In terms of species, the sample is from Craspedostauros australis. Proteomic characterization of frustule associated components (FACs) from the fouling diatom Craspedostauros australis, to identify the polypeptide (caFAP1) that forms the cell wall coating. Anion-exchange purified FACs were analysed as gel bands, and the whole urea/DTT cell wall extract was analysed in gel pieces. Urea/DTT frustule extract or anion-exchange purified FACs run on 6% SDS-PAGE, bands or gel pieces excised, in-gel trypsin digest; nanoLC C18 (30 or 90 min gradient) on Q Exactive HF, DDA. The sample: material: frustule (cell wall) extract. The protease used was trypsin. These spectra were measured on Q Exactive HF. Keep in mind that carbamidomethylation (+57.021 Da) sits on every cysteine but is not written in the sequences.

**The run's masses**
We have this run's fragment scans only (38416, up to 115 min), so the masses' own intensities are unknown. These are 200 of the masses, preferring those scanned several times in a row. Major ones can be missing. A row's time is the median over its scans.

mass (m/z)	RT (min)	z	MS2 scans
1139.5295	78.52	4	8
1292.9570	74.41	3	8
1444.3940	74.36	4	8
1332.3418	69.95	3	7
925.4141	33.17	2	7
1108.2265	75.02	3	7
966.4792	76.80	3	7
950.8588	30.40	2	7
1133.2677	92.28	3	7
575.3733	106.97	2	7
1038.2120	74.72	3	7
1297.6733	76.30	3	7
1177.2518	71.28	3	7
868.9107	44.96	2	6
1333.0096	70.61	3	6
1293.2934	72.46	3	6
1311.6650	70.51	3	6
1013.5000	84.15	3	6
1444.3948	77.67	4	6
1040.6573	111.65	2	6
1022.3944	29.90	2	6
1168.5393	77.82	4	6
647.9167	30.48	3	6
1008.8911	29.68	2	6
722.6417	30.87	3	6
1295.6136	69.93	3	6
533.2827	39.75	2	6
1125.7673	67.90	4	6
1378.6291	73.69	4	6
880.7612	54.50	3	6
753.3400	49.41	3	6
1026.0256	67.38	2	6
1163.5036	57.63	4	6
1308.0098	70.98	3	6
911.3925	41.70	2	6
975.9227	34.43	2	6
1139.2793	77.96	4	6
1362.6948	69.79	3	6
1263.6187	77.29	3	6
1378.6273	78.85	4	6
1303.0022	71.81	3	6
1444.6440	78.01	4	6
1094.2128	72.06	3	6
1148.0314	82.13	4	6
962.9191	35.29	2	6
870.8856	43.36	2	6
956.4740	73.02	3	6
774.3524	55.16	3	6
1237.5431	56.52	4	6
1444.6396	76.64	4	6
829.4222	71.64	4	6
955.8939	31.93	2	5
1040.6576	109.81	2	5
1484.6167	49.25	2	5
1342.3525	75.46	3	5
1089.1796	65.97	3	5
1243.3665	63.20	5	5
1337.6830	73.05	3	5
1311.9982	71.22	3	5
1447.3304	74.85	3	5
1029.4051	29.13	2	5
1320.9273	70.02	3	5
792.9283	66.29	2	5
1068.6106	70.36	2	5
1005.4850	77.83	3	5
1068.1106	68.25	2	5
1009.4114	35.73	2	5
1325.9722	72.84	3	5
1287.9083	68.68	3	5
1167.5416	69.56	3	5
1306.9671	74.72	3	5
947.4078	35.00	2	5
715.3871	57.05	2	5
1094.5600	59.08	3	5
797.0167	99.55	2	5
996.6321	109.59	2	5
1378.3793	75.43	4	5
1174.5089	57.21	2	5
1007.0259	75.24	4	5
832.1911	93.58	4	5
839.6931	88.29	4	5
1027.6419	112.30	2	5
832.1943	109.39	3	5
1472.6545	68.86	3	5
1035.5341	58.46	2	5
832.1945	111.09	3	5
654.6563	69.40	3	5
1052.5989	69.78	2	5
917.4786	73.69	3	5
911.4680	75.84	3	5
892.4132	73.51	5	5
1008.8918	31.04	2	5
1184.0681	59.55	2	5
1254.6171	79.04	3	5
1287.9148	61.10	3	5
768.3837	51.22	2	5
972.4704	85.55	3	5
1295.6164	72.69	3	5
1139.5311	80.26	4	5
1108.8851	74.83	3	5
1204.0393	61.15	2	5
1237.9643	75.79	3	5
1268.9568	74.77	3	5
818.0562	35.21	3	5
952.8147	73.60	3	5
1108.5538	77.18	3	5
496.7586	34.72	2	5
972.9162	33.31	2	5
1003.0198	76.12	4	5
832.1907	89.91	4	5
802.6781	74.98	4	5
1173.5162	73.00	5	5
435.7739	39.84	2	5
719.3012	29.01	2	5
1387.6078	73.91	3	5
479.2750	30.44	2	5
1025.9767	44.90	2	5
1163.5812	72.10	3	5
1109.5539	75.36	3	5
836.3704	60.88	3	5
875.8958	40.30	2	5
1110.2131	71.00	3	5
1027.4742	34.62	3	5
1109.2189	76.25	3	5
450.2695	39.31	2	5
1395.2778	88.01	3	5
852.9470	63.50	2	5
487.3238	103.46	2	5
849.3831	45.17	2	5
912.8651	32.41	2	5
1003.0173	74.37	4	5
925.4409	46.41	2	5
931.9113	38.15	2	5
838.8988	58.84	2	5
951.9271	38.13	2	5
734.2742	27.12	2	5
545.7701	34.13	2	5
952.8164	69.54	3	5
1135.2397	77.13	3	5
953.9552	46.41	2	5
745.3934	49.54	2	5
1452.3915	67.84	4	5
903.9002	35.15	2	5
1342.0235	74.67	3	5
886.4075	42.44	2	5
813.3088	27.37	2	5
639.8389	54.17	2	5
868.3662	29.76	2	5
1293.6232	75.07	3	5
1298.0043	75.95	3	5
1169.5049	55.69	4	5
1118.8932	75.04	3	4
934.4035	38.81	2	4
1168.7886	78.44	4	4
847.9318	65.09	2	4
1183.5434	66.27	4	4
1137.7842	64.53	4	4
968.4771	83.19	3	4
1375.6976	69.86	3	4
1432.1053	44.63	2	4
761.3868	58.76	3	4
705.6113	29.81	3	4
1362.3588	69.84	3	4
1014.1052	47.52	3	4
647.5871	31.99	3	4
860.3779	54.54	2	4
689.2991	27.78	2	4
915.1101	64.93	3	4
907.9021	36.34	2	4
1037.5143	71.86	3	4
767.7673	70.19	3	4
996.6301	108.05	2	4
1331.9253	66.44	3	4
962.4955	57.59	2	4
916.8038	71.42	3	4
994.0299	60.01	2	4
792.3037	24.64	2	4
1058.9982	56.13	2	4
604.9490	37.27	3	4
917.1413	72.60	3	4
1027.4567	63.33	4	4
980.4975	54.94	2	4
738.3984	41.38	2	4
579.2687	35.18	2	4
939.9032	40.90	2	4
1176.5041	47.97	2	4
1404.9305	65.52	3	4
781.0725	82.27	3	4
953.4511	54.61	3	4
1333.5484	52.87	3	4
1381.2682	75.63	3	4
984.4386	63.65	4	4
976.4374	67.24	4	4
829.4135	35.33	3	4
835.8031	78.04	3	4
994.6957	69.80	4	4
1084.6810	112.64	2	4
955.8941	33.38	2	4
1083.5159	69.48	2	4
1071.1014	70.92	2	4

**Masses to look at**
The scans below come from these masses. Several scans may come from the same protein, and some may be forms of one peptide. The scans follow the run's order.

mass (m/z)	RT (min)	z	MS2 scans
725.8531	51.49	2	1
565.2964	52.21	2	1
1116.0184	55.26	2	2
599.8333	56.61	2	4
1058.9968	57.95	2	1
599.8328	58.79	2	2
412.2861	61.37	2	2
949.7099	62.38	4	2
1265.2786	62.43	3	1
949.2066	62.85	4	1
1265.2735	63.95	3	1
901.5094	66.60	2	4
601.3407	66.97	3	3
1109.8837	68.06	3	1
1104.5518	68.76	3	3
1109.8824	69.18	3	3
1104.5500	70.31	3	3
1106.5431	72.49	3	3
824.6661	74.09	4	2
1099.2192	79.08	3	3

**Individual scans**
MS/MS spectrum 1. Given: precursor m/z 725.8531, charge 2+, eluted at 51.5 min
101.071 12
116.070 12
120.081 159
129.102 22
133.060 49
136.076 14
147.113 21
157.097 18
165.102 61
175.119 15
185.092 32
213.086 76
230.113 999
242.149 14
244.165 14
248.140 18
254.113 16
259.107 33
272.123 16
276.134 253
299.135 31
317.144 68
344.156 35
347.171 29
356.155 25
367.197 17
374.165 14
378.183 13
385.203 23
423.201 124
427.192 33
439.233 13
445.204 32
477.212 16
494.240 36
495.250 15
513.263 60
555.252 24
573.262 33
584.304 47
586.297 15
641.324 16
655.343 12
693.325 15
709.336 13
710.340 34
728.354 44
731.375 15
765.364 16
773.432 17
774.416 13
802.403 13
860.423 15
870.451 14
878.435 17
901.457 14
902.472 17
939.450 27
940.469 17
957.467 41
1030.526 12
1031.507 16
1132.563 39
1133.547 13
Annotated peaks:
* 133.060 = y1
* 230.113 = y2
* 317.144 = y3
* 374.165 = y4
* 445.204 = y5
* 573.262 = y6
* 957.467 = y10
* 276.134 = b2
* 423.201 = b3
* 494.240 = b4
* 765.364 = b7
* 878.435 = b8
* 213.086 = y2-NH3
* 299.135 = y3-H2O
* 356.155 = y4-H2O
* 427.192 = y5-H2O
* 555.252 = y6-H2O
* 939.450 = y10-H2O
* 259.107 = b2-NH3
* 477.212 = b4-NH3
* 248.140 = a2
* 157.097 = internal PS-CO
* 185.092 = internal PS
* 242.149 = internal IQ
* 254.113 = internal PSS-H2O
* 272.123 = internal PSS
* 344.156 = internal QAGS
* 347.171 = internal QFA
* 513.263 = internal PSSIQ
* 584.304 = internal PSSIQA
* 101.071 = imm Q
* 120.081 = imm F
Top hit: FQFAPSSIQAGSPN (99%)

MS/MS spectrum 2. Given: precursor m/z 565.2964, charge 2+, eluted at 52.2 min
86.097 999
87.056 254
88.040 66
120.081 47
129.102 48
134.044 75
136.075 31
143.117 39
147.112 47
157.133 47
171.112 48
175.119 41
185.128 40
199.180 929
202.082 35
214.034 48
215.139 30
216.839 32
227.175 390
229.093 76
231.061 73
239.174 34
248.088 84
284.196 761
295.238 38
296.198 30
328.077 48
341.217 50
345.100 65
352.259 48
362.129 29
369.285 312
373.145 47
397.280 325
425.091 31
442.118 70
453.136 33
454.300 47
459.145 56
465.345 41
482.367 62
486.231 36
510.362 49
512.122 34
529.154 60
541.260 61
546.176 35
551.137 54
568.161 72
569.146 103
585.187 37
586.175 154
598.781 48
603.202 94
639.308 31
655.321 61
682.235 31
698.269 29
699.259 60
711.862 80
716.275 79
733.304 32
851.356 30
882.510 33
Annotated peaks:
* 134.044 = y1
* 248.088 = y2
* 362.129 = y3
* 733.304 = y7
* 227.175 = b2
* 284.196 = b3
* 397.280 = b4
* 510.362 = b5
* 882.510 = b9
* 231.061 = y2-NH3
* 345.100 = y3-NH3
* 459.145 = y4-NH3
* 546.176 = y5-NH3
* 603.202 = y6-NH3
* 199.180 = a2
* 369.285 = a4
* 482.367 = a5
* 143.117 = internal IG-CO
* 171.112 = internal IG
* 202.082 = internal SN
* 229.093 = internal NN
* 341.217 = internal GLLG
* 373.145 = internal GSNN
* 86.097 = imm L/I
* 87.056 = imm N
* 88.040 = imm D
Top hit: IIGLLGSNNND (99%)

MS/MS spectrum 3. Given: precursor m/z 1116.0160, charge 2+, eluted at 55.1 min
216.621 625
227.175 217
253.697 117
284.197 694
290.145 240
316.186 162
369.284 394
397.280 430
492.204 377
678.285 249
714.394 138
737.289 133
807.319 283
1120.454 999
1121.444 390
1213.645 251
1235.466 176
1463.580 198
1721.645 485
Compared with scan 2, this peptide measures about 1101.44 Da heavier. The peaks in common include scan 2's b2, b3 and b4. Shifted by that mass: that scan's y1 to 1235.466 (y10 here), y3 to 1463.580 (y12 here).
Annotated peaks:
* 290.145 = y2
* 492.204 = y4
* 678.285 = y5
* 807.319 = y6
* 1120.454 = y9
* 1235.466 = y10
* 1463.580 = y12
* 1721.645 = y15
* 227.175 = b2
* 284.197 = b3
* 397.280 = b4
* 369.284 = a4
Top hit: IIGLLGSNNNDPTDEWSDRD (99%)

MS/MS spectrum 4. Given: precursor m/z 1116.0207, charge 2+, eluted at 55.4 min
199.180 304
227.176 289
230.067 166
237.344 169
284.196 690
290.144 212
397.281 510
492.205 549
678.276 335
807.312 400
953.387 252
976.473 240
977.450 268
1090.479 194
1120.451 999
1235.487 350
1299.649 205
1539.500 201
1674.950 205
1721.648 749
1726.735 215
Same precursor as scan 3 and at about the same time. Recurring here: that scan's b4, y2, y4, y5, y6, y9, y10 and y15.
Annotated peaks:
* 290.144 = y2
* 492.205 = y4
* 678.276 = y5
* 807.312 = y6
* 1120.451 = y9
* 1235.487 = y10
* 1721.648 = y15
* 227.176 = b2
* 284.196 = b3
* 397.281 = b4
* 199.180 = a2
Top hit: IIGLLGSNNNDPTDEWSDRD (99%)

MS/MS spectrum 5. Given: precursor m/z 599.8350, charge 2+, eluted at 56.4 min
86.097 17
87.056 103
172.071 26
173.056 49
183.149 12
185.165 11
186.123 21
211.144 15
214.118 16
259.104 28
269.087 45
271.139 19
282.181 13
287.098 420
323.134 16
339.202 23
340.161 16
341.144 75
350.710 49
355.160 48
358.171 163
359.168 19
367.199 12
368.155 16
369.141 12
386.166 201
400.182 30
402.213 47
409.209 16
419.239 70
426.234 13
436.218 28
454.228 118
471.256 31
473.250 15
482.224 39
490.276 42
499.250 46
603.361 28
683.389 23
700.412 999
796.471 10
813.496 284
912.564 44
Annotated peaks:
* 419.239 = y3
* 490.276 = y4
* 603.361 = y5
* 700.412 = y6
* 350.710 = y6^2
* 813.496 = y7
* 912.564 = y8
* 173.056 = b2
* 287.098 = b3
* 386.166 = b4
* 499.250 = b5
* 402.213 = y3-NH3
* 473.250 = y4-NH3
* 683.389 = y6-NH3
* 796.471 = y7-NH3
* 269.087 = b3-H2O
* 368.155 = b4-H2O
* 369.141 = b4-NH3
* 482.224 = b5-NH3
* 259.104 = a3
* 358.171 = a4
* 471.256 = a5
* 172.071 = internal GN
* 183.149 = internal LP-CO
* 186.123 = internal NV-CO
* 211.144 = internal LP
* 214.118 = internal NV
* 271.139 = internal GNV
* 282.181 = internal PLA
* 86.097 = imm L/I
* 87.056 = imm N
Top hit: DGNVLPLAPFR (99%)

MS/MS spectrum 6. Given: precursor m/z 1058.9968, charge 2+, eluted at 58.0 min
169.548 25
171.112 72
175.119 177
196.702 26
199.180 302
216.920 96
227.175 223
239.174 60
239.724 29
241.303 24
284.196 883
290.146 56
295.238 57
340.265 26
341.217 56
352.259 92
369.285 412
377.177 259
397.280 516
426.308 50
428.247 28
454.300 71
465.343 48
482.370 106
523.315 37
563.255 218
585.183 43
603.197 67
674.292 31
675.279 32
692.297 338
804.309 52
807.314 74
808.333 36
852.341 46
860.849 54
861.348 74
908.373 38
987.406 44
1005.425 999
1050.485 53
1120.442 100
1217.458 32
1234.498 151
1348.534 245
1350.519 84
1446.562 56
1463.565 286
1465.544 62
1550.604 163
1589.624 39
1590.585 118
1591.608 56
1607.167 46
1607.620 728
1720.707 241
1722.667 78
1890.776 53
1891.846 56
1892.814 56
Compared with scan 3, this peptide measures about 114.04 Da lighter. Shared peaks include that scan's b2, b3 and b4. Moved by the same mass: scan 3's y15 to 1607.620 (y14 here).
Annotated peaks:
* 175.119 = y1
* 290.146 = y2
* 377.177 = y3
* 563.255 = y4
* 692.297 = y5
* 908.373 = y7
* 1005.425 = y8
* 1120.442 = y9
* 1234.498 = y10
* 1348.534 = y11
* 1463.565 = y12
* 1550.604 = y13
* 1607.620 = y14
* 804.309 = y14^2
* 1720.707 = y15
* 860.849 = y15^2
* 227.175 = b2
* 284.196 = b3
* 397.280 = b4
* 674.292 = y5-H2O
* 675.279 = y5-NH3
* 987.406 = y8-H2O
* 1217.458 = y10-NH3
* 1590.585 = y14-NH3
* 852.341 = y15-NH3^2
* 199.180 = a2
* 369.285 = a4
* 1050.485 = parent-NH3^2
* 171.112 = internal IG
* 341.217 = internal GLLG
* 861.348 = y15^2 13C
Top hit: IIGLLGSN(deam)NNDPTDEWSDR (95%)

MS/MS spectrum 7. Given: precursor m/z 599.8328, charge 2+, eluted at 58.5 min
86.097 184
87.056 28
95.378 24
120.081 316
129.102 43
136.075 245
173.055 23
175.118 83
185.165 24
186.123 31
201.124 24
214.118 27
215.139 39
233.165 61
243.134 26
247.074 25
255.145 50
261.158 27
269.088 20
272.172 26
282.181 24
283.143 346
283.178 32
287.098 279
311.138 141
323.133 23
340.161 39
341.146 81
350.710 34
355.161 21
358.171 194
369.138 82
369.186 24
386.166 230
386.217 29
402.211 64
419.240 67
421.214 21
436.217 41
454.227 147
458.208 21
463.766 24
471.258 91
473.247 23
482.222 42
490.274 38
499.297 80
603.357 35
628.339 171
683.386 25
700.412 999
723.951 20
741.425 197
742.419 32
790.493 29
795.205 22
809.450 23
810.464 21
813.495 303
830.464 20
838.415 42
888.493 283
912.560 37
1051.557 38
Same precursor as scan 5, but 2 min later. Shared peaks include that scan's b4, y3, y4, y5, y6, y6^2, y7 and y8.
Annotated peaks:
* 175.118 = y1
* 419.240 = y3
* 490.274 = y4
* 603.357 = y5
* 700.412 = y6
* 350.710 = y6^2
* 813.495 = y7
* 912.560 = y8
* 173.055 = b2
* 287.098 = b3
* 386.166 = b4
* 402.211 = y3-NH3
* 473.247 = y4-NH3
* 683.386 = y6-NH3
* 269.088 = b3-H2O
* 369.138 = b4-NH3
* 482.222 = b5-NH3
* 358.171 = a4
* 186.123 = internal NV-CO
* 214.118 = internal NV
* 282.181 = internal PLA
* 86.097 = imm L/I
* 87.056 = imm N
* 120.081 = imm F
Top hit: DGNVLPLAPFR (98%)

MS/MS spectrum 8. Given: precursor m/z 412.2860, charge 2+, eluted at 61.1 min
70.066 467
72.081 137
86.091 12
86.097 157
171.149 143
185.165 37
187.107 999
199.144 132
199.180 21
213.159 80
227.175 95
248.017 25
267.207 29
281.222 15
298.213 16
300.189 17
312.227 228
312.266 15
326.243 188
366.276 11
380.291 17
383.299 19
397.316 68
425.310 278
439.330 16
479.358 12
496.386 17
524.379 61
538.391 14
Annotated peaks:
* 187.107 = y2
* 300.189 = y3
* 199.144 = b2
* 312.227 = b3
* 425.310 = b4
* 524.379 = b5
* 171.149 = a2
* 397.316 = a4
* 496.386 = a5
* 185.165 = internal VI-CO
* 199.180 = internal IL-CO
* 213.159 = internal VI
* 227.175 = internal IL
* 326.243 = internal VIL
* 439.330 = internal ILVI
* 70.066 = imm P
* 72.081 = imm V
* 86.097 = imm L/I
Top hit: VVILVIPA (98%)

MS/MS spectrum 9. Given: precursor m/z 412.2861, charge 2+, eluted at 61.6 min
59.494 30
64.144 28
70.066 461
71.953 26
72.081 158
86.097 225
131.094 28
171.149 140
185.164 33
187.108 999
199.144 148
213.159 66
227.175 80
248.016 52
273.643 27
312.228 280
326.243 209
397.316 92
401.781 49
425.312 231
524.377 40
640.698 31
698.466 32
The same precursor as scan 8. Shared peaks include scan 8's b2, b3, b4, b5 and y2.
Annotated peaks:
* 187.108 = y2
* 199.144 = b2
* 312.228 = b3
* 425.312 = b4
* 524.377 = b5
* 171.149 = a2
* 397.316 = a4
* 185.164 = internal VI-CO
* 213.159 = internal VI
* 227.175 = internal IL
* 326.243 = internal VIL
* 70.066 = imm P
* 72.081 = imm V
* 86.097 = imm L/I
Top hit: VVILVIPA (98%)

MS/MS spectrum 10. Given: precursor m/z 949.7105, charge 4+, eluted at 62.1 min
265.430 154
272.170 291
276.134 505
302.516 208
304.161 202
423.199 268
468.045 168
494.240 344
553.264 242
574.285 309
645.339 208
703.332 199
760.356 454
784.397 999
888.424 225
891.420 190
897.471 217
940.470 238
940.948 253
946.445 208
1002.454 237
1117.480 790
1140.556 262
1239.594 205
Annotated peaks:
* 304.161 = y2
* 574.285 = y5
* 645.339 = y6
* 760.356 = y7
* 888.424 = y9
* 1002.454 = y10
* 1117.480 = y11
* 276.134 = b2
* 423.199 = b3
* 494.240 = b4
Top hit: FQFAPSSIQAGSPNNVQITLDFNTVDNGADAAQAER via the M+2 peak (80%)

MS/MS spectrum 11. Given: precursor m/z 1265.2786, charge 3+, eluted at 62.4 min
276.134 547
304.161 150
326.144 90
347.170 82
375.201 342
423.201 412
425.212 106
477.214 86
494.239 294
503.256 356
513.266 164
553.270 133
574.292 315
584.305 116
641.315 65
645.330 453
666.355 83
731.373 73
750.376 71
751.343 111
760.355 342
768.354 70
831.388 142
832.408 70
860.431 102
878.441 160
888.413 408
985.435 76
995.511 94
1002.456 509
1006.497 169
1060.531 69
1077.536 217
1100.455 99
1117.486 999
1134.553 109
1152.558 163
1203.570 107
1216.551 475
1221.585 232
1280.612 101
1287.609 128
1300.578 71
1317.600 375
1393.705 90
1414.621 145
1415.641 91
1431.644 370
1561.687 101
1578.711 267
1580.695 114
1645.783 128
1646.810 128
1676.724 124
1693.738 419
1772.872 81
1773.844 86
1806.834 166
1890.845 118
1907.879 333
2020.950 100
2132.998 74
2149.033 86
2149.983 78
Relative to scan 1, this peptide measures about 2343.12 Da heavier. Shared peaks include scan 1's b2, b3, b4 and b8.
Annotated peaks:
* 304.161 = y2
* 375.201 = y3
* 503.256 = y4
* 574.292 = y5
* 645.330 = y6
* 760.355 = y7
* 831.388 = y8
* 888.413 = y9
* 1002.456 = y10
* 1117.486 = y11
* 1216.551 = y12
* 1317.600 = y13
* 1431.644 = y14
* 1578.711 = y15
* 1693.738 = y16
* 1806.834 = y17
* 1907.879 = y18
* 2020.950 = y19
* 276.134 = b2
* 423.201 = b3
* 494.239 = b4
* 878.441 = b8
* 1006.497 = b9
* 1077.536 = b10
* 1134.553 = b11
* 1221.585 = b12
* 1645.783 = b16
* 1773.844 = b17
* 985.435 = y10-NH3
* 1100.455 = y11-NH3
* 1300.578 = y13-NH3
* 1414.621 = y14-NH3
* 1561.687 = y15-NH3
* 1676.724 = y16-NH3
* 1890.845 = y18-NH3
* 477.214 = b4-NH3
* 860.431 = b8-H2O
* 1203.570 = b12-H2O
* 326.144 = internal PNN
* 347.170 = internal QFA
* 425.212 = internal PNNV
* 513.266 = internal PSSIQ
* 553.270 = internal PNNVQ
* 584.305 = internal PSSIQA
* 666.355 = internal PNNVQI
Top hit: FQFAPSSIQAGSPNNVQITLDFNTVDNGADAAQAER (99%)

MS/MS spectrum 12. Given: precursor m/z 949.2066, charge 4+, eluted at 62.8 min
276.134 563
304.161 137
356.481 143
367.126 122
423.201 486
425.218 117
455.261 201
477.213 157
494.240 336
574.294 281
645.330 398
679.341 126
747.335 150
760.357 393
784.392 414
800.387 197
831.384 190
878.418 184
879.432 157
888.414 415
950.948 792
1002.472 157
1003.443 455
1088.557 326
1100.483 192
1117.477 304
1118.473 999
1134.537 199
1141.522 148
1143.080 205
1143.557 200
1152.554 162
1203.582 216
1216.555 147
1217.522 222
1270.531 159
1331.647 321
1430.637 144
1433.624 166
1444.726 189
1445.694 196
The same neutral mass as scan 11, in a different charge state and at about the same time. Shared peaks include that scan's y5, y6, y7, y8, y9, y10, y11 and y12.
Annotated peaks:
* 304.161 = y2
* 574.294 = y5
* 645.330 = y6
* 760.357 = y7
* 831.384 = y8
* 888.414 = y9
* 1002.472 = y10
* 1117.477 = y11
* 1216.555 = y12
* 276.134 = b2
* 423.201 = b3
* 494.240 = b4
* 477.213 = b4-NH3
* 747.335 = b7-H2O
* 1203.582 = b12-H2O
* 455.261 = internal NVQI
Top hit: FQFAPSSIQAGSPNNVQITLDFNTVDNGADAAQAER (90%)

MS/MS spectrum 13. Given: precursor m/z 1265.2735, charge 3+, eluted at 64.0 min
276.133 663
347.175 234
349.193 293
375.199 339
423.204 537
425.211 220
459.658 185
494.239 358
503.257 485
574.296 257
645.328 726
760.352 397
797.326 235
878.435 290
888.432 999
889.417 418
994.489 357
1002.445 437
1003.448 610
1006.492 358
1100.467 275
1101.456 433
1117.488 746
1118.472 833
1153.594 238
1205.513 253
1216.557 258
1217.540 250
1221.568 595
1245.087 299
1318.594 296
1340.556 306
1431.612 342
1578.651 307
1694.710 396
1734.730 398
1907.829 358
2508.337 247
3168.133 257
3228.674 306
The same neutral mass as scan 12, at another charge. The peaks in common include scan 12's b3, b4, y5, y6, y7, y9, y11 and y12.
Annotated peaks:
* 375.199 = y3
* 503.257 = y4
* 574.296 = y5
* 645.328 = y6
* 760.352 = y7
* 888.432 = y9
* 1002.445 = y10
* 1117.488 = y11
* 1216.557 = y12
* 276.133 = b2
* 423.204 = b3
* 494.239 = b4
* 878.435 = b8
* 1006.492 = b9
* 1221.568 = b12
* 1100.467 = y11-NH3
* 425.211 = internal PNNV
Top hit: FQFAPSSIQAGSPNNVQITLDFNTVDNGADAAQAER (90%)

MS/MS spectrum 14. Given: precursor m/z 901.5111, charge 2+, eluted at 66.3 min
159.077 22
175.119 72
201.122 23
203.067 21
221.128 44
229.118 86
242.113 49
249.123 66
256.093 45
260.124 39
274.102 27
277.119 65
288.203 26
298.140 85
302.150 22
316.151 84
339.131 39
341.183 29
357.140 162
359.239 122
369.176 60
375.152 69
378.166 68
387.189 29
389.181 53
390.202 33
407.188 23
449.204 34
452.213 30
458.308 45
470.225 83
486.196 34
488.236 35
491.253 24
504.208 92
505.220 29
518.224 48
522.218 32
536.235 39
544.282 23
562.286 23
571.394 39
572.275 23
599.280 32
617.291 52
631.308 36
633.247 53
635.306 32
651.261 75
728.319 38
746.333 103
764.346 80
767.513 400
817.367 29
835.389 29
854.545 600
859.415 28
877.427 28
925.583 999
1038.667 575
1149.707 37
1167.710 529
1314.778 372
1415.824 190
Annotated peaks:
* 175.119 = y1
* 288.203 = y2
* 359.239 = y3
* 458.308 = y4
* 571.394 = y5
* 767.513 = y7
* 854.545 = y8
* 925.583 = y9
* 1038.667 = y10
* 1167.710 = y11
* 1314.778 = y12
* 1415.824 = y13
* 229.118 = b2
* 316.151 = b3
* 387.189 = b4
* 488.236 = b5
* 635.306 = b6
* 764.346 = b7
* 877.427 = b8
* 1149.707 = y11-H2O
* 298.140 = b3-H2O
* 369.176 = b4-H2O
* 470.225 = b5-H2O
* 617.291 = b6-H2O
* 746.333 = b7-H2O
* 859.415 = b8-H2O
* 201.122 = a2
* 159.077 = internal SA
* 203.067 = internal DS
* 221.128 = internal TF-CO
* 242.113 = internal SAT-H2O
* 249.123 = internal TF
* 256.093 = internal DSA-H2O
* 260.124 = internal SAT
* 274.102 = internal DSA
* 277.119 = internal FE
* 375.152 = internal DSAT
* 378.166 = internal TFE
* 390.202 = internal FEI
* 449.204 = internal ATFE
* 491.253 = internal TFEI
Top hit: IDSATFEIASPVLVALR (99%)

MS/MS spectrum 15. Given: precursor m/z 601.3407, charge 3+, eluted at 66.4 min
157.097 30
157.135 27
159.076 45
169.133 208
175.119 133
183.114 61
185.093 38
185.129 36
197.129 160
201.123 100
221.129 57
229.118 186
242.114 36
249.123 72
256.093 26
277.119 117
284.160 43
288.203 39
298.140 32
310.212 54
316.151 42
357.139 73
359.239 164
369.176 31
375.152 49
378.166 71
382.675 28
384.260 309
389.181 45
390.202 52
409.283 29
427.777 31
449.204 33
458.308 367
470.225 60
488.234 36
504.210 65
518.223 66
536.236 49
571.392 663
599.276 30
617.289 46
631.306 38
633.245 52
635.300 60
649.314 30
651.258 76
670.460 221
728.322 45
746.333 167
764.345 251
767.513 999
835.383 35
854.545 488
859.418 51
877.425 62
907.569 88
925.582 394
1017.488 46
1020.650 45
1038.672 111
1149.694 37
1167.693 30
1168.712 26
Same neutral mass as scan 14, in a different charge state and at about the same time. The peaks in common include that scan's y2, y3, y4, y5, y7, y8, y9 and y10.
Annotated peaks:
* 175.119 = y1
* 288.203 = y2
* 359.239 = y3
* 458.308 = y4
* 571.392 = y5
* 670.460 = y6
* 767.513 = y7
* 384.260 = y7^2
* 854.545 = y8
* 427.777 = y8^2
* 925.582 = y9
* 1038.672 = y10
* 229.118 = b2
* 316.151 = b3
* 488.234 = b5
* 635.300 = b6
* 764.345 = b7
* 877.425 = b8
* 907.569 = y9-H2O
* 1020.650 = y10-H2O
* 1149.694 = y11-H2O
* 298.140 = b3-H2O
* 369.176 = b4-H2O
* 470.225 = b5-H2O
* 617.289 = b6-H2O
* 746.333 = b7-H2O
* 859.418 = b8-H2O
* 1017.488 = b10-H2O
* 201.123 = a2
* 157.097 = internal SP-CO
* 157.135 = internal IA-CO
* 159.076 = internal SA
* 169.133 = internal PV-CO
* 185.093 = internal SP
* 185.129 = internal IA
* 197.129 = internal PV
* 221.129 = internal TF-CO
* 249.123 = internal TF
* 277.119 = internal FE
* 284.160 = internal SPV
* 310.212 = internal PVL
* 375.152 = internal DSAT
* 378.166 = internal TFE
* 390.202 = internal FEI
* 409.283 = internal PVLV
* 449.204 = internal ATFE
Top hit: IDSATFEIASPVLVALR (99%)

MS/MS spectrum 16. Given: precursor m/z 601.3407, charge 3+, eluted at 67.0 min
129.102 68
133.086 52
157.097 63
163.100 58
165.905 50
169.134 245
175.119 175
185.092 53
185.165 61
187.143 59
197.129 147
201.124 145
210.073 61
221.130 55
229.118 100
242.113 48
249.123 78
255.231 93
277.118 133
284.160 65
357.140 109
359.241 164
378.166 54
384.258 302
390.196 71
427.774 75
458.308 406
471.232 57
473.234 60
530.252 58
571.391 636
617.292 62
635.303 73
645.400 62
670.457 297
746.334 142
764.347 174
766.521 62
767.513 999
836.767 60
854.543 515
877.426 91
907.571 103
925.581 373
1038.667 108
Same precursor as scan 15. Shared peaks include that scan's y5, y6, y7, y7^2, y8, y8^2, y9 and y10.
Annotated peaks:
* 175.119 = y1
* 359.241 = y3
* 458.308 = y4
* 571.391 = y5
* 670.457 = y6
* 767.513 = y7
* 384.258 = y7^2
* 854.543 = y8
* 427.774 = y8^2
* 925.581 = y9
* 1038.667 = y10
* 229.118 = b2
* 635.303 = b6
* 764.347 = b7
* 877.426 = b8
* 907.571 = y9-H2O
* 617.292 = b6-H2O
* 746.334 = b7-H2O
* 201.124 = a2
* 157.097 = internal SP-CO
* 169.134 = internal PV-CO
* 185.092 = internal SP
* 197.129 = internal PV
* 249.123 = internal TF
* 277.118 = internal FE
* 284.160 = internal SPV
* 378.166 = internal TFE
Top hit: IDSATFEIASPVLVALR (99%)

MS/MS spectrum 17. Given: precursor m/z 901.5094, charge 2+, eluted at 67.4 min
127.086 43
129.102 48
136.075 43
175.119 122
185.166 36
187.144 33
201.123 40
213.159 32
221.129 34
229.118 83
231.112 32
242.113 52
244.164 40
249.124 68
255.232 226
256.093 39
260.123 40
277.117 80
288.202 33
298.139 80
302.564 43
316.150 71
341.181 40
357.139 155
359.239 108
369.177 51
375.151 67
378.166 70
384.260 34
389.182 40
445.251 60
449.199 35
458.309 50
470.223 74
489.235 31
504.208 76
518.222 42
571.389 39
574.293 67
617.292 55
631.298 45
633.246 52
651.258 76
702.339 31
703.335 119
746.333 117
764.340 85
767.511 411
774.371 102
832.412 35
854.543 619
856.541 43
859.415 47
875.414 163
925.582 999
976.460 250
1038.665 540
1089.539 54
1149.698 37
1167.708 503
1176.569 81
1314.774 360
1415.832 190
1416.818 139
Same precursor as scan 14. Shared peaks include scan 14's y5, y7, y8, y9, y10, y11, y12 and y13.
Annotated peaks:
* 175.119 = y1
* 288.202 = y2
* 359.239 = y3
* 458.309 = y4
* 571.389 = y5
* 767.511 = y7
* 854.543 = y8
* 925.582 = y9
* 1038.665 = y10
* 1167.708 = y11
* 1314.774 = y12
* 1415.832 = y13
* 229.118 = b2
* 316.150 = b3
* 764.340 = b7
* 1149.698 = y11-H2O
* 298.139 = b3-H2O
* 369.177 = b4-H2O
* 470.223 = b5-H2O
* 617.292 = b6-H2O
* 746.333 = b7-H2O
* 859.415 = b8-H2O
* 201.123 = a2
* 185.166 = internal VL-CO
* 213.159 = internal VL
* 221.129 = internal TF-CO
* 231.112 = internal TF-H2O
* 242.113 = internal SAT-H2O
* 249.124 = internal TF
* 260.123 = internal SAT
* 277.117 = internal FE
* 375.151 = internal DSAT
* 378.166 = internal TFE
* 449.199 = internal ATFE
Top hit: IDSATFEIASPVLVALR (99%)

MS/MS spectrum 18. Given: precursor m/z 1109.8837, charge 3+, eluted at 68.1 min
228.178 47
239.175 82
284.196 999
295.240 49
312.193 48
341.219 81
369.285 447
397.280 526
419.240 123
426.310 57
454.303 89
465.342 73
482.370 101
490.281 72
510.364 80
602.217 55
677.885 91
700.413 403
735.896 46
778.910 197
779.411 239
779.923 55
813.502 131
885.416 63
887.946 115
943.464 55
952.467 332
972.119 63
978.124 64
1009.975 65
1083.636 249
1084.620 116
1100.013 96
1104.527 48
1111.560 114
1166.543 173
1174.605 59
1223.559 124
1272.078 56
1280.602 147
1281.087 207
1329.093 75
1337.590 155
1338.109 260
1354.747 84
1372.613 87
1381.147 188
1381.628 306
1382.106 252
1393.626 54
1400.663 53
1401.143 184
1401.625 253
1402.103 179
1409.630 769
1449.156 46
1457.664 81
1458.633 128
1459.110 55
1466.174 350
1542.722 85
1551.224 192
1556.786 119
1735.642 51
Compared with scan 5, this peptide measures about 2128.97 Da heavier. Recurring here: that scan's y3, y4, y6 and y7.
Annotated peaks:
* 419.240 = y3
* 490.281 = y4
* 700.413 = y6
* 813.502 = y7
* 1083.636 = y10
* 1354.747 = y12
* 677.885 = y12^2
* 778.910 = y14^2
* 887.946 = y15^2
* 952.467 = y16^2
* 1009.975 = y17^2
* 1166.543 = y20^2
* 1223.559 = y21^2
* 1280.602 = y22^2
* 1337.590 = y23^2
* 1381.147 = y24^2
* 1409.630 = y25^2
* 1466.174 = y26^2
* 1551.224 = y28^2
* 284.196 = b3
* 397.280 = b4
* 510.364 = b5
* 1111.560 = b11
* 943.464 = y16-H2O^2
* 1100.013 = y19-H2O^2
* 1272.078 = y22-NH3^2
* 1329.093 = y23-NH3^2
* 1372.613 = y24-NH3^2
* 1401.143 = y25-NH3^2
* 1457.664 = y26-NH3^2
* 1542.722 = y28-NH3^2
* 369.285 = a4
* 482.370 = a5
* 341.219 = internal GLLG
* 779.411 = y14^2 13C
Top hit: IIGLLGSNNNDPTDEW(diox)SDRDGNVLPLAPFR (90%)

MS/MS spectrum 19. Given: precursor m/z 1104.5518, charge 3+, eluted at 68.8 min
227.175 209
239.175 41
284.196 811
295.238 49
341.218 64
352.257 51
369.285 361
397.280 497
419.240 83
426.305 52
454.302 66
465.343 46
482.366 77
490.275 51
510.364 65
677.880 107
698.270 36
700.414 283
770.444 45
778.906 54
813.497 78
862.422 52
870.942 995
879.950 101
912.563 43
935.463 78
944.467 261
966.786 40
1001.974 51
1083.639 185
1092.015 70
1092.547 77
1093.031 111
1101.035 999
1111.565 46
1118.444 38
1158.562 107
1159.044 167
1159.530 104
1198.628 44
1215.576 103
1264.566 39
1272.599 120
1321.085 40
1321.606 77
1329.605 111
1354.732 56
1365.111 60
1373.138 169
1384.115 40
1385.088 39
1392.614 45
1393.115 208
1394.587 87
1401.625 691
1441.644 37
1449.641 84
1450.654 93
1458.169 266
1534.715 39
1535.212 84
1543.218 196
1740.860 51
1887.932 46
Relative to scan 18, this peptide measures about 16.00 Da lighter. The peaks in common include scan 18's y3, y4, y6, y7, y10, y12, y12^2 and y14^2. Shifted by that mass, divided by the ion's charge: scan 18's y15^2 to 879.950, y16^2 to 944.467, y17^2 to 1001.974, y20^2 to 1158.562, y21^2 to 1215.576.
Annotated peaks:
* 419.240 = y3
* 490.275 = y4
* 700.414 = y6
* 813.497 = y7
* 912.563 = y8
* 1083.639 = y10
* 1354.732 = y12
* 677.880 = y12^2
* 778.906 = y14^2
* 879.950 = y15^2
* 1887.932 = y16
* 944.467 = y16^2
* 1001.974 = y17^2
* 1101.035 = y19^2
* 1158.562 = y20^2
* 1215.576 = y21^2
* 1272.599 = y22^2
* 1329.605 = y23^2
* 1373.138 = y24^2
* 1401.625 = y25^2
* 1458.169 = y26^2
* 1543.218 = y28^2
* 227.175 = b2
* 284.196 = b3
* 397.280 = b4
* 510.364 = b5
* 1111.565 = b11
* 1740.860 = y15-H2O
* 870.942 = y15-H2O^2
* 935.463 = y16-H2O^2
* 1092.015 = y19-H2O^2
* 1321.085 = y23-NH3^2
* 1392.614 = y25-H2O^2
* 1393.115 = y25-NH3^2
* 1449.641 = y26-NH3^2
* 1534.715 = y28-NH3^2
* 369.285 = a4
* 482.366 = a5
* 341.218 = internal GLLG
* 1535.212 = y28-NH3^2 13C
Top hit: IIGLLGSNNNDPTDEW(ox)SDRDGNVLPLAPFR (90%)

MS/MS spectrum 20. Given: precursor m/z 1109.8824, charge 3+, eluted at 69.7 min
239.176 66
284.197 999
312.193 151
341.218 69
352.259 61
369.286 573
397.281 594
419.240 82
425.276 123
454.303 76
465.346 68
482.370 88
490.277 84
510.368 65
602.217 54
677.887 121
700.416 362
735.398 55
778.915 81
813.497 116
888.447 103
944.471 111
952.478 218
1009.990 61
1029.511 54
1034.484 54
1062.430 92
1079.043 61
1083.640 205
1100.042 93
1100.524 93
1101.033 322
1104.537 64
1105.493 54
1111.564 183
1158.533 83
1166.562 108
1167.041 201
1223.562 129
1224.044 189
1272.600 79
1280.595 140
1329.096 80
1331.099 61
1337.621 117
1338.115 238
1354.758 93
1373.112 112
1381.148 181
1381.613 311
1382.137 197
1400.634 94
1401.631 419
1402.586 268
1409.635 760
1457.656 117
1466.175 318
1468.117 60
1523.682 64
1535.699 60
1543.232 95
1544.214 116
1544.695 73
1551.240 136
The same precursor as scan 18, but 2 min later. The peaks in common include that scan's y17^2, y20^2, y21^2, y22^2, y24^2, y25^2, y26^2 and y28^2.
Annotated peaks:
* 419.240 = y3
* 490.277 = y4
* 700.416 = y6
* 813.497 = y7
* 1083.640 = y10
* 1354.758 = y12
* 677.887 = y12^2
* 735.398 = y13^2
* 778.915 = y14^2
* 952.478 = y16^2
* 1009.990 = y17^2
* 1166.562 = y20^2
* 1223.562 = y21^2
* 1280.595 = y22^2
* 1337.621 = y23^2
* 1381.148 = y24^2
* 1409.635 = y25^2
* 1466.175 = y26^2
* 1551.240 = y28^2
* 284.197 = b3
* 397.281 = b4
* 510.368 = b5
* 1111.564 = b11
* 1100.042 = y19-H2O^2
* 1100.524 = y19-NH3^2
* 1329.096 = y23-NH3^2
* 1400.634 = y25-H2O^2
* 1457.656 = y26-NH3^2
* 369.286 = a4
* 482.370 = a5
* 341.218 = internal GLLG
* 1338.115 = y23^2 13C
Top hit: IIGLLGSNNNDPTDEW(diox)SDRDGNVLPLAPFR (85%)

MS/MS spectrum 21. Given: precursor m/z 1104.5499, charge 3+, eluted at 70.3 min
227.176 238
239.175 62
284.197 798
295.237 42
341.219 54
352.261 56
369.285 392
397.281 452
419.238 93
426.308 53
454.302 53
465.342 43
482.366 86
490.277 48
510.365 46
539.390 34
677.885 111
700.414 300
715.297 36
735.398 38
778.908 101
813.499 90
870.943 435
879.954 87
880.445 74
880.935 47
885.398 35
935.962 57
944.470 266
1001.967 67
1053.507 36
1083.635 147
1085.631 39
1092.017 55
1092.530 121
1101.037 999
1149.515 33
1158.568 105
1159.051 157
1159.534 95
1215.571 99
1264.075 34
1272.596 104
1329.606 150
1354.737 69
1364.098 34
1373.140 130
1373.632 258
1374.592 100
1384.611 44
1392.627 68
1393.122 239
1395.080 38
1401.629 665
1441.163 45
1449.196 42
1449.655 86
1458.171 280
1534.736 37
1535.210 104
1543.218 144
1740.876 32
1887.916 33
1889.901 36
Same precursor as scan 19, but 2 min later. The peaks in common include that scan's y20^2, y21^2, y22^2, y23^2, y24^2, y25^2, y26^2 and y28^2.
Annotated peaks:
* 419.238 = y3
* 490.277 = y4
* 700.414 = y6
* 813.499 = y7
* 1083.635 = y10
* 1354.737 = y12
* 677.885 = y12^2
* 735.398 = y13^2
* 778.908 = y14^2
* 879.954 = y15^2
* 1887.916 = y16
* 944.470 = y16^2
* 1001.967 = y17^2
* 1101.037 = y19^2
* 1158.568 = y20^2
* 1215.571 = y21^2
* 1272.596 = y22^2
* 1329.606 = y23^2
* 1373.140 = y24^2
* 1401.629 = y25^2
* 1458.171 = y26^2
* 1543.218 = y28^2
* 227.176 = b2
* 284.197 = b3
* 397.281 = b4
* 510.365 = b5
* 1740.876 = y15-H2O
* 870.943 = y15-H2O^2
* 935.962 = y16-NH3^2
* 1092.017 = y19-H2O^2
* 1092.530 = y19-NH3^2
* 1264.075 = y22-NH3^2
* 1364.098 = y24-H2O^2
* 1392.627 = y25-H2O^2
* 1393.122 = y25-NH3^2
* 1449.196 = y26-H2O^2
* 1449.655 = y26-NH3^2
* 1534.736 = y28-NH3^2
* 369.285 = a4
* 482.366 = a5
* 341.219 = internal GLLG
* 1373.632 = y24^2 13C
Top hit: IIGLLGSNNNDPTDEW(ox)SDRDGNVLPLAPFR (90%)

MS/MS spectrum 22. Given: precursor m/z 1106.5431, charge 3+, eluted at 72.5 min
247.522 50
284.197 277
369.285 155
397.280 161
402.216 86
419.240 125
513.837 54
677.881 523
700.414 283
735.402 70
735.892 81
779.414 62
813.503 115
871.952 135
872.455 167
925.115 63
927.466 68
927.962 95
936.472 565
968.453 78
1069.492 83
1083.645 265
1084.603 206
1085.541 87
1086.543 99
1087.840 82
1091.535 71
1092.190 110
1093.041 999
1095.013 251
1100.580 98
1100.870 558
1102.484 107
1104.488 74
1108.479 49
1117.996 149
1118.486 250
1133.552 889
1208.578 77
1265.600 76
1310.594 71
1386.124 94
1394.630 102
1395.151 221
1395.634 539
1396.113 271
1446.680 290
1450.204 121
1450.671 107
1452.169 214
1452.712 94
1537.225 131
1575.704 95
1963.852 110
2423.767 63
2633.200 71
Annotated peaks:
* 419.240 = y3
* 700.414 = y6
* 813.503 = y7
* 1083.645 = y10
* 677.881 = y12^2
* 735.402 = y13^2
* 871.952 = y15^2
* 936.472 = y16^2
* 1093.041 = y19^2
* 284.197 = b3
* 397.280 = b4
* 1133.552 = b11
* 1446.680 = b14
* 1575.704 = b15
* 1963.852 = b18
* 1117.996 = b20^2
* 1450.204 = b27^2
* 402.216 = y3-NH3
* 927.466 = y16-H2O^2
* 927.962 = y16-NH3^2
* 1395.634 = y25-H2O^2
* 1396.113 = y25-NH3^2
* 1452.169 = y26-H2O^2
* 1537.225 = y28-H2O^2
* 369.285 = a4
* 1100.870 = parent-NH3^3
* 872.455 = y15^2 13C
Top hit: IIGLLGSNNNDPTDEWSDRDGNVLPLAPFR plus a sodium ion in place of a proton (+21.982 Da), site not determined (40%)

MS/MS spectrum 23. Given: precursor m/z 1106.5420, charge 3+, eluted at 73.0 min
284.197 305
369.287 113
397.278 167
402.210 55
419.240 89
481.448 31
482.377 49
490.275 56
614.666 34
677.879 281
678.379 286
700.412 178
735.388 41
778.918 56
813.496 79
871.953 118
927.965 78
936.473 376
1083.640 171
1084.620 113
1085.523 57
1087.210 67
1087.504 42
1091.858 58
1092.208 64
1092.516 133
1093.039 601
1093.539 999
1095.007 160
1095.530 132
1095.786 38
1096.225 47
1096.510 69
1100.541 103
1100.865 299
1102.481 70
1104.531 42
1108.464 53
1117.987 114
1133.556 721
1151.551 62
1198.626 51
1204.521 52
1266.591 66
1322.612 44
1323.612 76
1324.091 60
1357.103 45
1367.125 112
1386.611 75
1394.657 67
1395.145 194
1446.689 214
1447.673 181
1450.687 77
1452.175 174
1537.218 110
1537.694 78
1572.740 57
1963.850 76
Annotated peaks:
* 419.240 = y3
* 490.275 = y4
* 700.412 = y6
* 813.496 = y7
* 1083.640 = y10
* 677.879 = y12^2
* 735.388 = y13^2
* 778.918 = y14^2
* 871.953 = y15^2
* 936.473 = y16^2
* 1093.039 = y19^2
* 284.197 = b3
* 397.278 = b4
* 1133.556 = b11
* 1446.689 = b14
* 1963.850 = b18
* 1117.987 = b20^2
* 402.210 = y3-NH3
* 927.965 = y16-NH3^2
* 1266.591 = y22-H2O^2
* 1323.612 = y23-H2O^2
* 1324.091 = y23-NH3^2
* 1367.125 = y24-H2O^2
* 1452.175 = y26-H2O^2
* 1537.218 = y28-H2O^2
* 1537.694 = y28-NH3^2
* 369.287 = a4
* 1100.541 = parent-H2O^3
* 1100.865 = parent-NH3^3
* 678.379 = y12^2 13C
* 1093.539 = y19^2 13C
Top hit: IIGLLGSNNNDPTDEWSDRDGNVLPLAPFR, carrying a sodium ion in place of a proton (+21.982 Da) at an undetermined site (40%)

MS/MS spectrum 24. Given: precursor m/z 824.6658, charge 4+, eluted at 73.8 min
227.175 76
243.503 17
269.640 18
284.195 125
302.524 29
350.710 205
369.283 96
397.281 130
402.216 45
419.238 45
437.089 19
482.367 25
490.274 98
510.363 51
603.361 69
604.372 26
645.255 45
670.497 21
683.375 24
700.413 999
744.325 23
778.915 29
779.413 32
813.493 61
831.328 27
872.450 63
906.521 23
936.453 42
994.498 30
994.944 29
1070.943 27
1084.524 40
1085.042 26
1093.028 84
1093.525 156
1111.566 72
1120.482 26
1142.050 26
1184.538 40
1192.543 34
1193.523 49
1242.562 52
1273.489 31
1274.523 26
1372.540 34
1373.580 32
Relative to scan 21, the neutral mass is about 15.99 Da lighter. Recurring here: that scan's b3, b4, b5, y3, y4, y6, y7 and y14^2. Moved by the same mass, divided by the ion's charge: that scan's y19^2 to 1093.028.
Annotated peaks:
* 419.238 = y3
* 490.274 = y4
* 603.361 = y5
* 700.413 = y6
* 350.710 = y6^2
* 813.493 = y7
* 778.915 = y14^2
* 1093.028 = y19^2
* 227.175 = b2
* 284.195 = b3
* 397.281 = b4
* 510.363 = b5
* 1111.566 = b11
* 1192.543 = b22^2
* 402.216 = y3-NH3
* 683.375 = y6-NH3
* 1084.524 = y19-NH3^2
* 1142.050 = y20-NH3^2
* 369.283 = a4
* 482.367 = a5
* 779.413 = y14^2 13C
* 1093.525 = y19^2 13C
Top hit: IIGLLGSNNNDPTDEWSDRDGNVLPLAPFR (90%)

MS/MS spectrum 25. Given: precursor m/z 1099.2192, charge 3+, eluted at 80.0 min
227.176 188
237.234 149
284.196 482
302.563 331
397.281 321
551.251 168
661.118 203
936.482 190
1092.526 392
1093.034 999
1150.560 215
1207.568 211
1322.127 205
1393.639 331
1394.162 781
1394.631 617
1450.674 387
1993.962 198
The same neutral mass as scan 24, at another charge, but 6 min later. Shared peaks include that scan's b2, b3, b4 and y19^2.
Annotated peaks:
* 936.482 = y16^2
* 1093.034 = y19^2
* 1150.560 = y20^2
* 1207.568 = y21^2
* 1393.639 = y25^2
* 227.176 = b2
* 284.196 = b3
* 397.281 = b4
Top hit: IIGLLGSNNNDPTDEWSDRDGNVLPLAPFR (90%)

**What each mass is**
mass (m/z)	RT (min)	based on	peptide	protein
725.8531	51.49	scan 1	FQFAPSSIQAGSPN	VWFD domain-containing protein (A0A7R9WQ56)
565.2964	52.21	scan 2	IIGLLGSNNND	VWFD domain-containing protein (A0A7R9WQ56)
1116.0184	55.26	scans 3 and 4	IIGLLGSNNNDPTDEWSDRD	VWFD domain-containing protein (A0A7R9WQ56)
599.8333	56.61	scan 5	DGNVLPLAPFR	VWFD domain-containing protein (A0A7R9WQ56)
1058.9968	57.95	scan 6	IIGLLGSN(deam)NNDPTDEWSDR	VWFD domain-containing protein (A0A7R9WQ56)
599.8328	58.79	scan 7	DGNVLPLAPFR	VWFD domain-containing protein (A0A7R9WQ56)
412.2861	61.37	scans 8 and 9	VVILVIPA	VWFD domain-containing protein (A0A7R9WQ56)
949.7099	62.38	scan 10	FQFAPSSIQAGSPNNVQITLDFNTVDNGADAAQAER via the M+2 peak (uncertain)	VWFD domain-containing protein (A0A7R9WQ56), if the peptide is right
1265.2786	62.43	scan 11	FQFAPSSIQAGSPNNVQITLDFNTVDNGADAAQAER	VWFD domain-containing protein (A0A7R9WQ56)
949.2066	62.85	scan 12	FQFAPSSIQAGSPNNVQITLDFNTVDNGADAAQAER	VWFD domain-containing protein (A0A7R9WQ56)
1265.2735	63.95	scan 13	FQFAPSSIQAGSPNNVQITLDFNTVDNGADAAQAER	VWFD domain-containing protein (A0A7R9WQ56)
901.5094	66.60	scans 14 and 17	IDSATFEIASPVLVALR	VWFD domain-containing protein (A0A7R9WQ56)
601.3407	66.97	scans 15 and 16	IDSATFEIASPVLVALR	VWFD domain-containing protein (A0A7R9WQ56)
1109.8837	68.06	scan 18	IIGLLGSNNNDPTDEW(diox)SDRDGNVLPLAPFR	VWFD domain-containing protein (A0A7R9WQ56)
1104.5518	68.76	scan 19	IIGLLGSNNNDPTDEW(ox)SDRDGNVLPLAPFR	VWFD domain-containing protein (A0A7R9WQ56)
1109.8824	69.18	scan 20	IIGLLGSNNNDPTDEW(diox)SDRDGNVLPLAPFR	VWFD domain-containing protein (A0A7R9WQ56)
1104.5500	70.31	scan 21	IIGLLGSNNNDPTDEW(ox)SDRDGNVLPLAPFR	VWFD domain-containing protein (A0A7R9WQ56)
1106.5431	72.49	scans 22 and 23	IIGLLGSNNNDPTDEWSDRDGNVLPLAPFR, carrying a sodium ion in place of a proton (+21.982 Da) at an undetermined site (only a guess)	VWFD domain-containing protein (A0A7R9WQ56), if the peptide is right
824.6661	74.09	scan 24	IIGLLGSNNNDPTDEWSDRDGNVLPLAPFR	VWFD domain-containing protein (A0A7R9WQ56)
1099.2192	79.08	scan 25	IIGLLGSNNNDPTDEWSDRDGNVLPLAPFR	VWFD domain-containing protein (A0A7R9WQ56)

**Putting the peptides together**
- Scans 1, 2, 3, 4, 5, 6, 7, 8, 9, 11, 12, 13, 14, 15, 16, 17, 18, 19, 20, 21, 24 and 25: 9 peptides of VWFD domain-containing protein (CAUS1442_LOCUS2812, A0A7R9WQ56). These scans cover residues 916-945, 1040-1075, 1081-1097 and 1321-1328 of its 1328 residues. Scans 10, 22 and 23 may belong here too.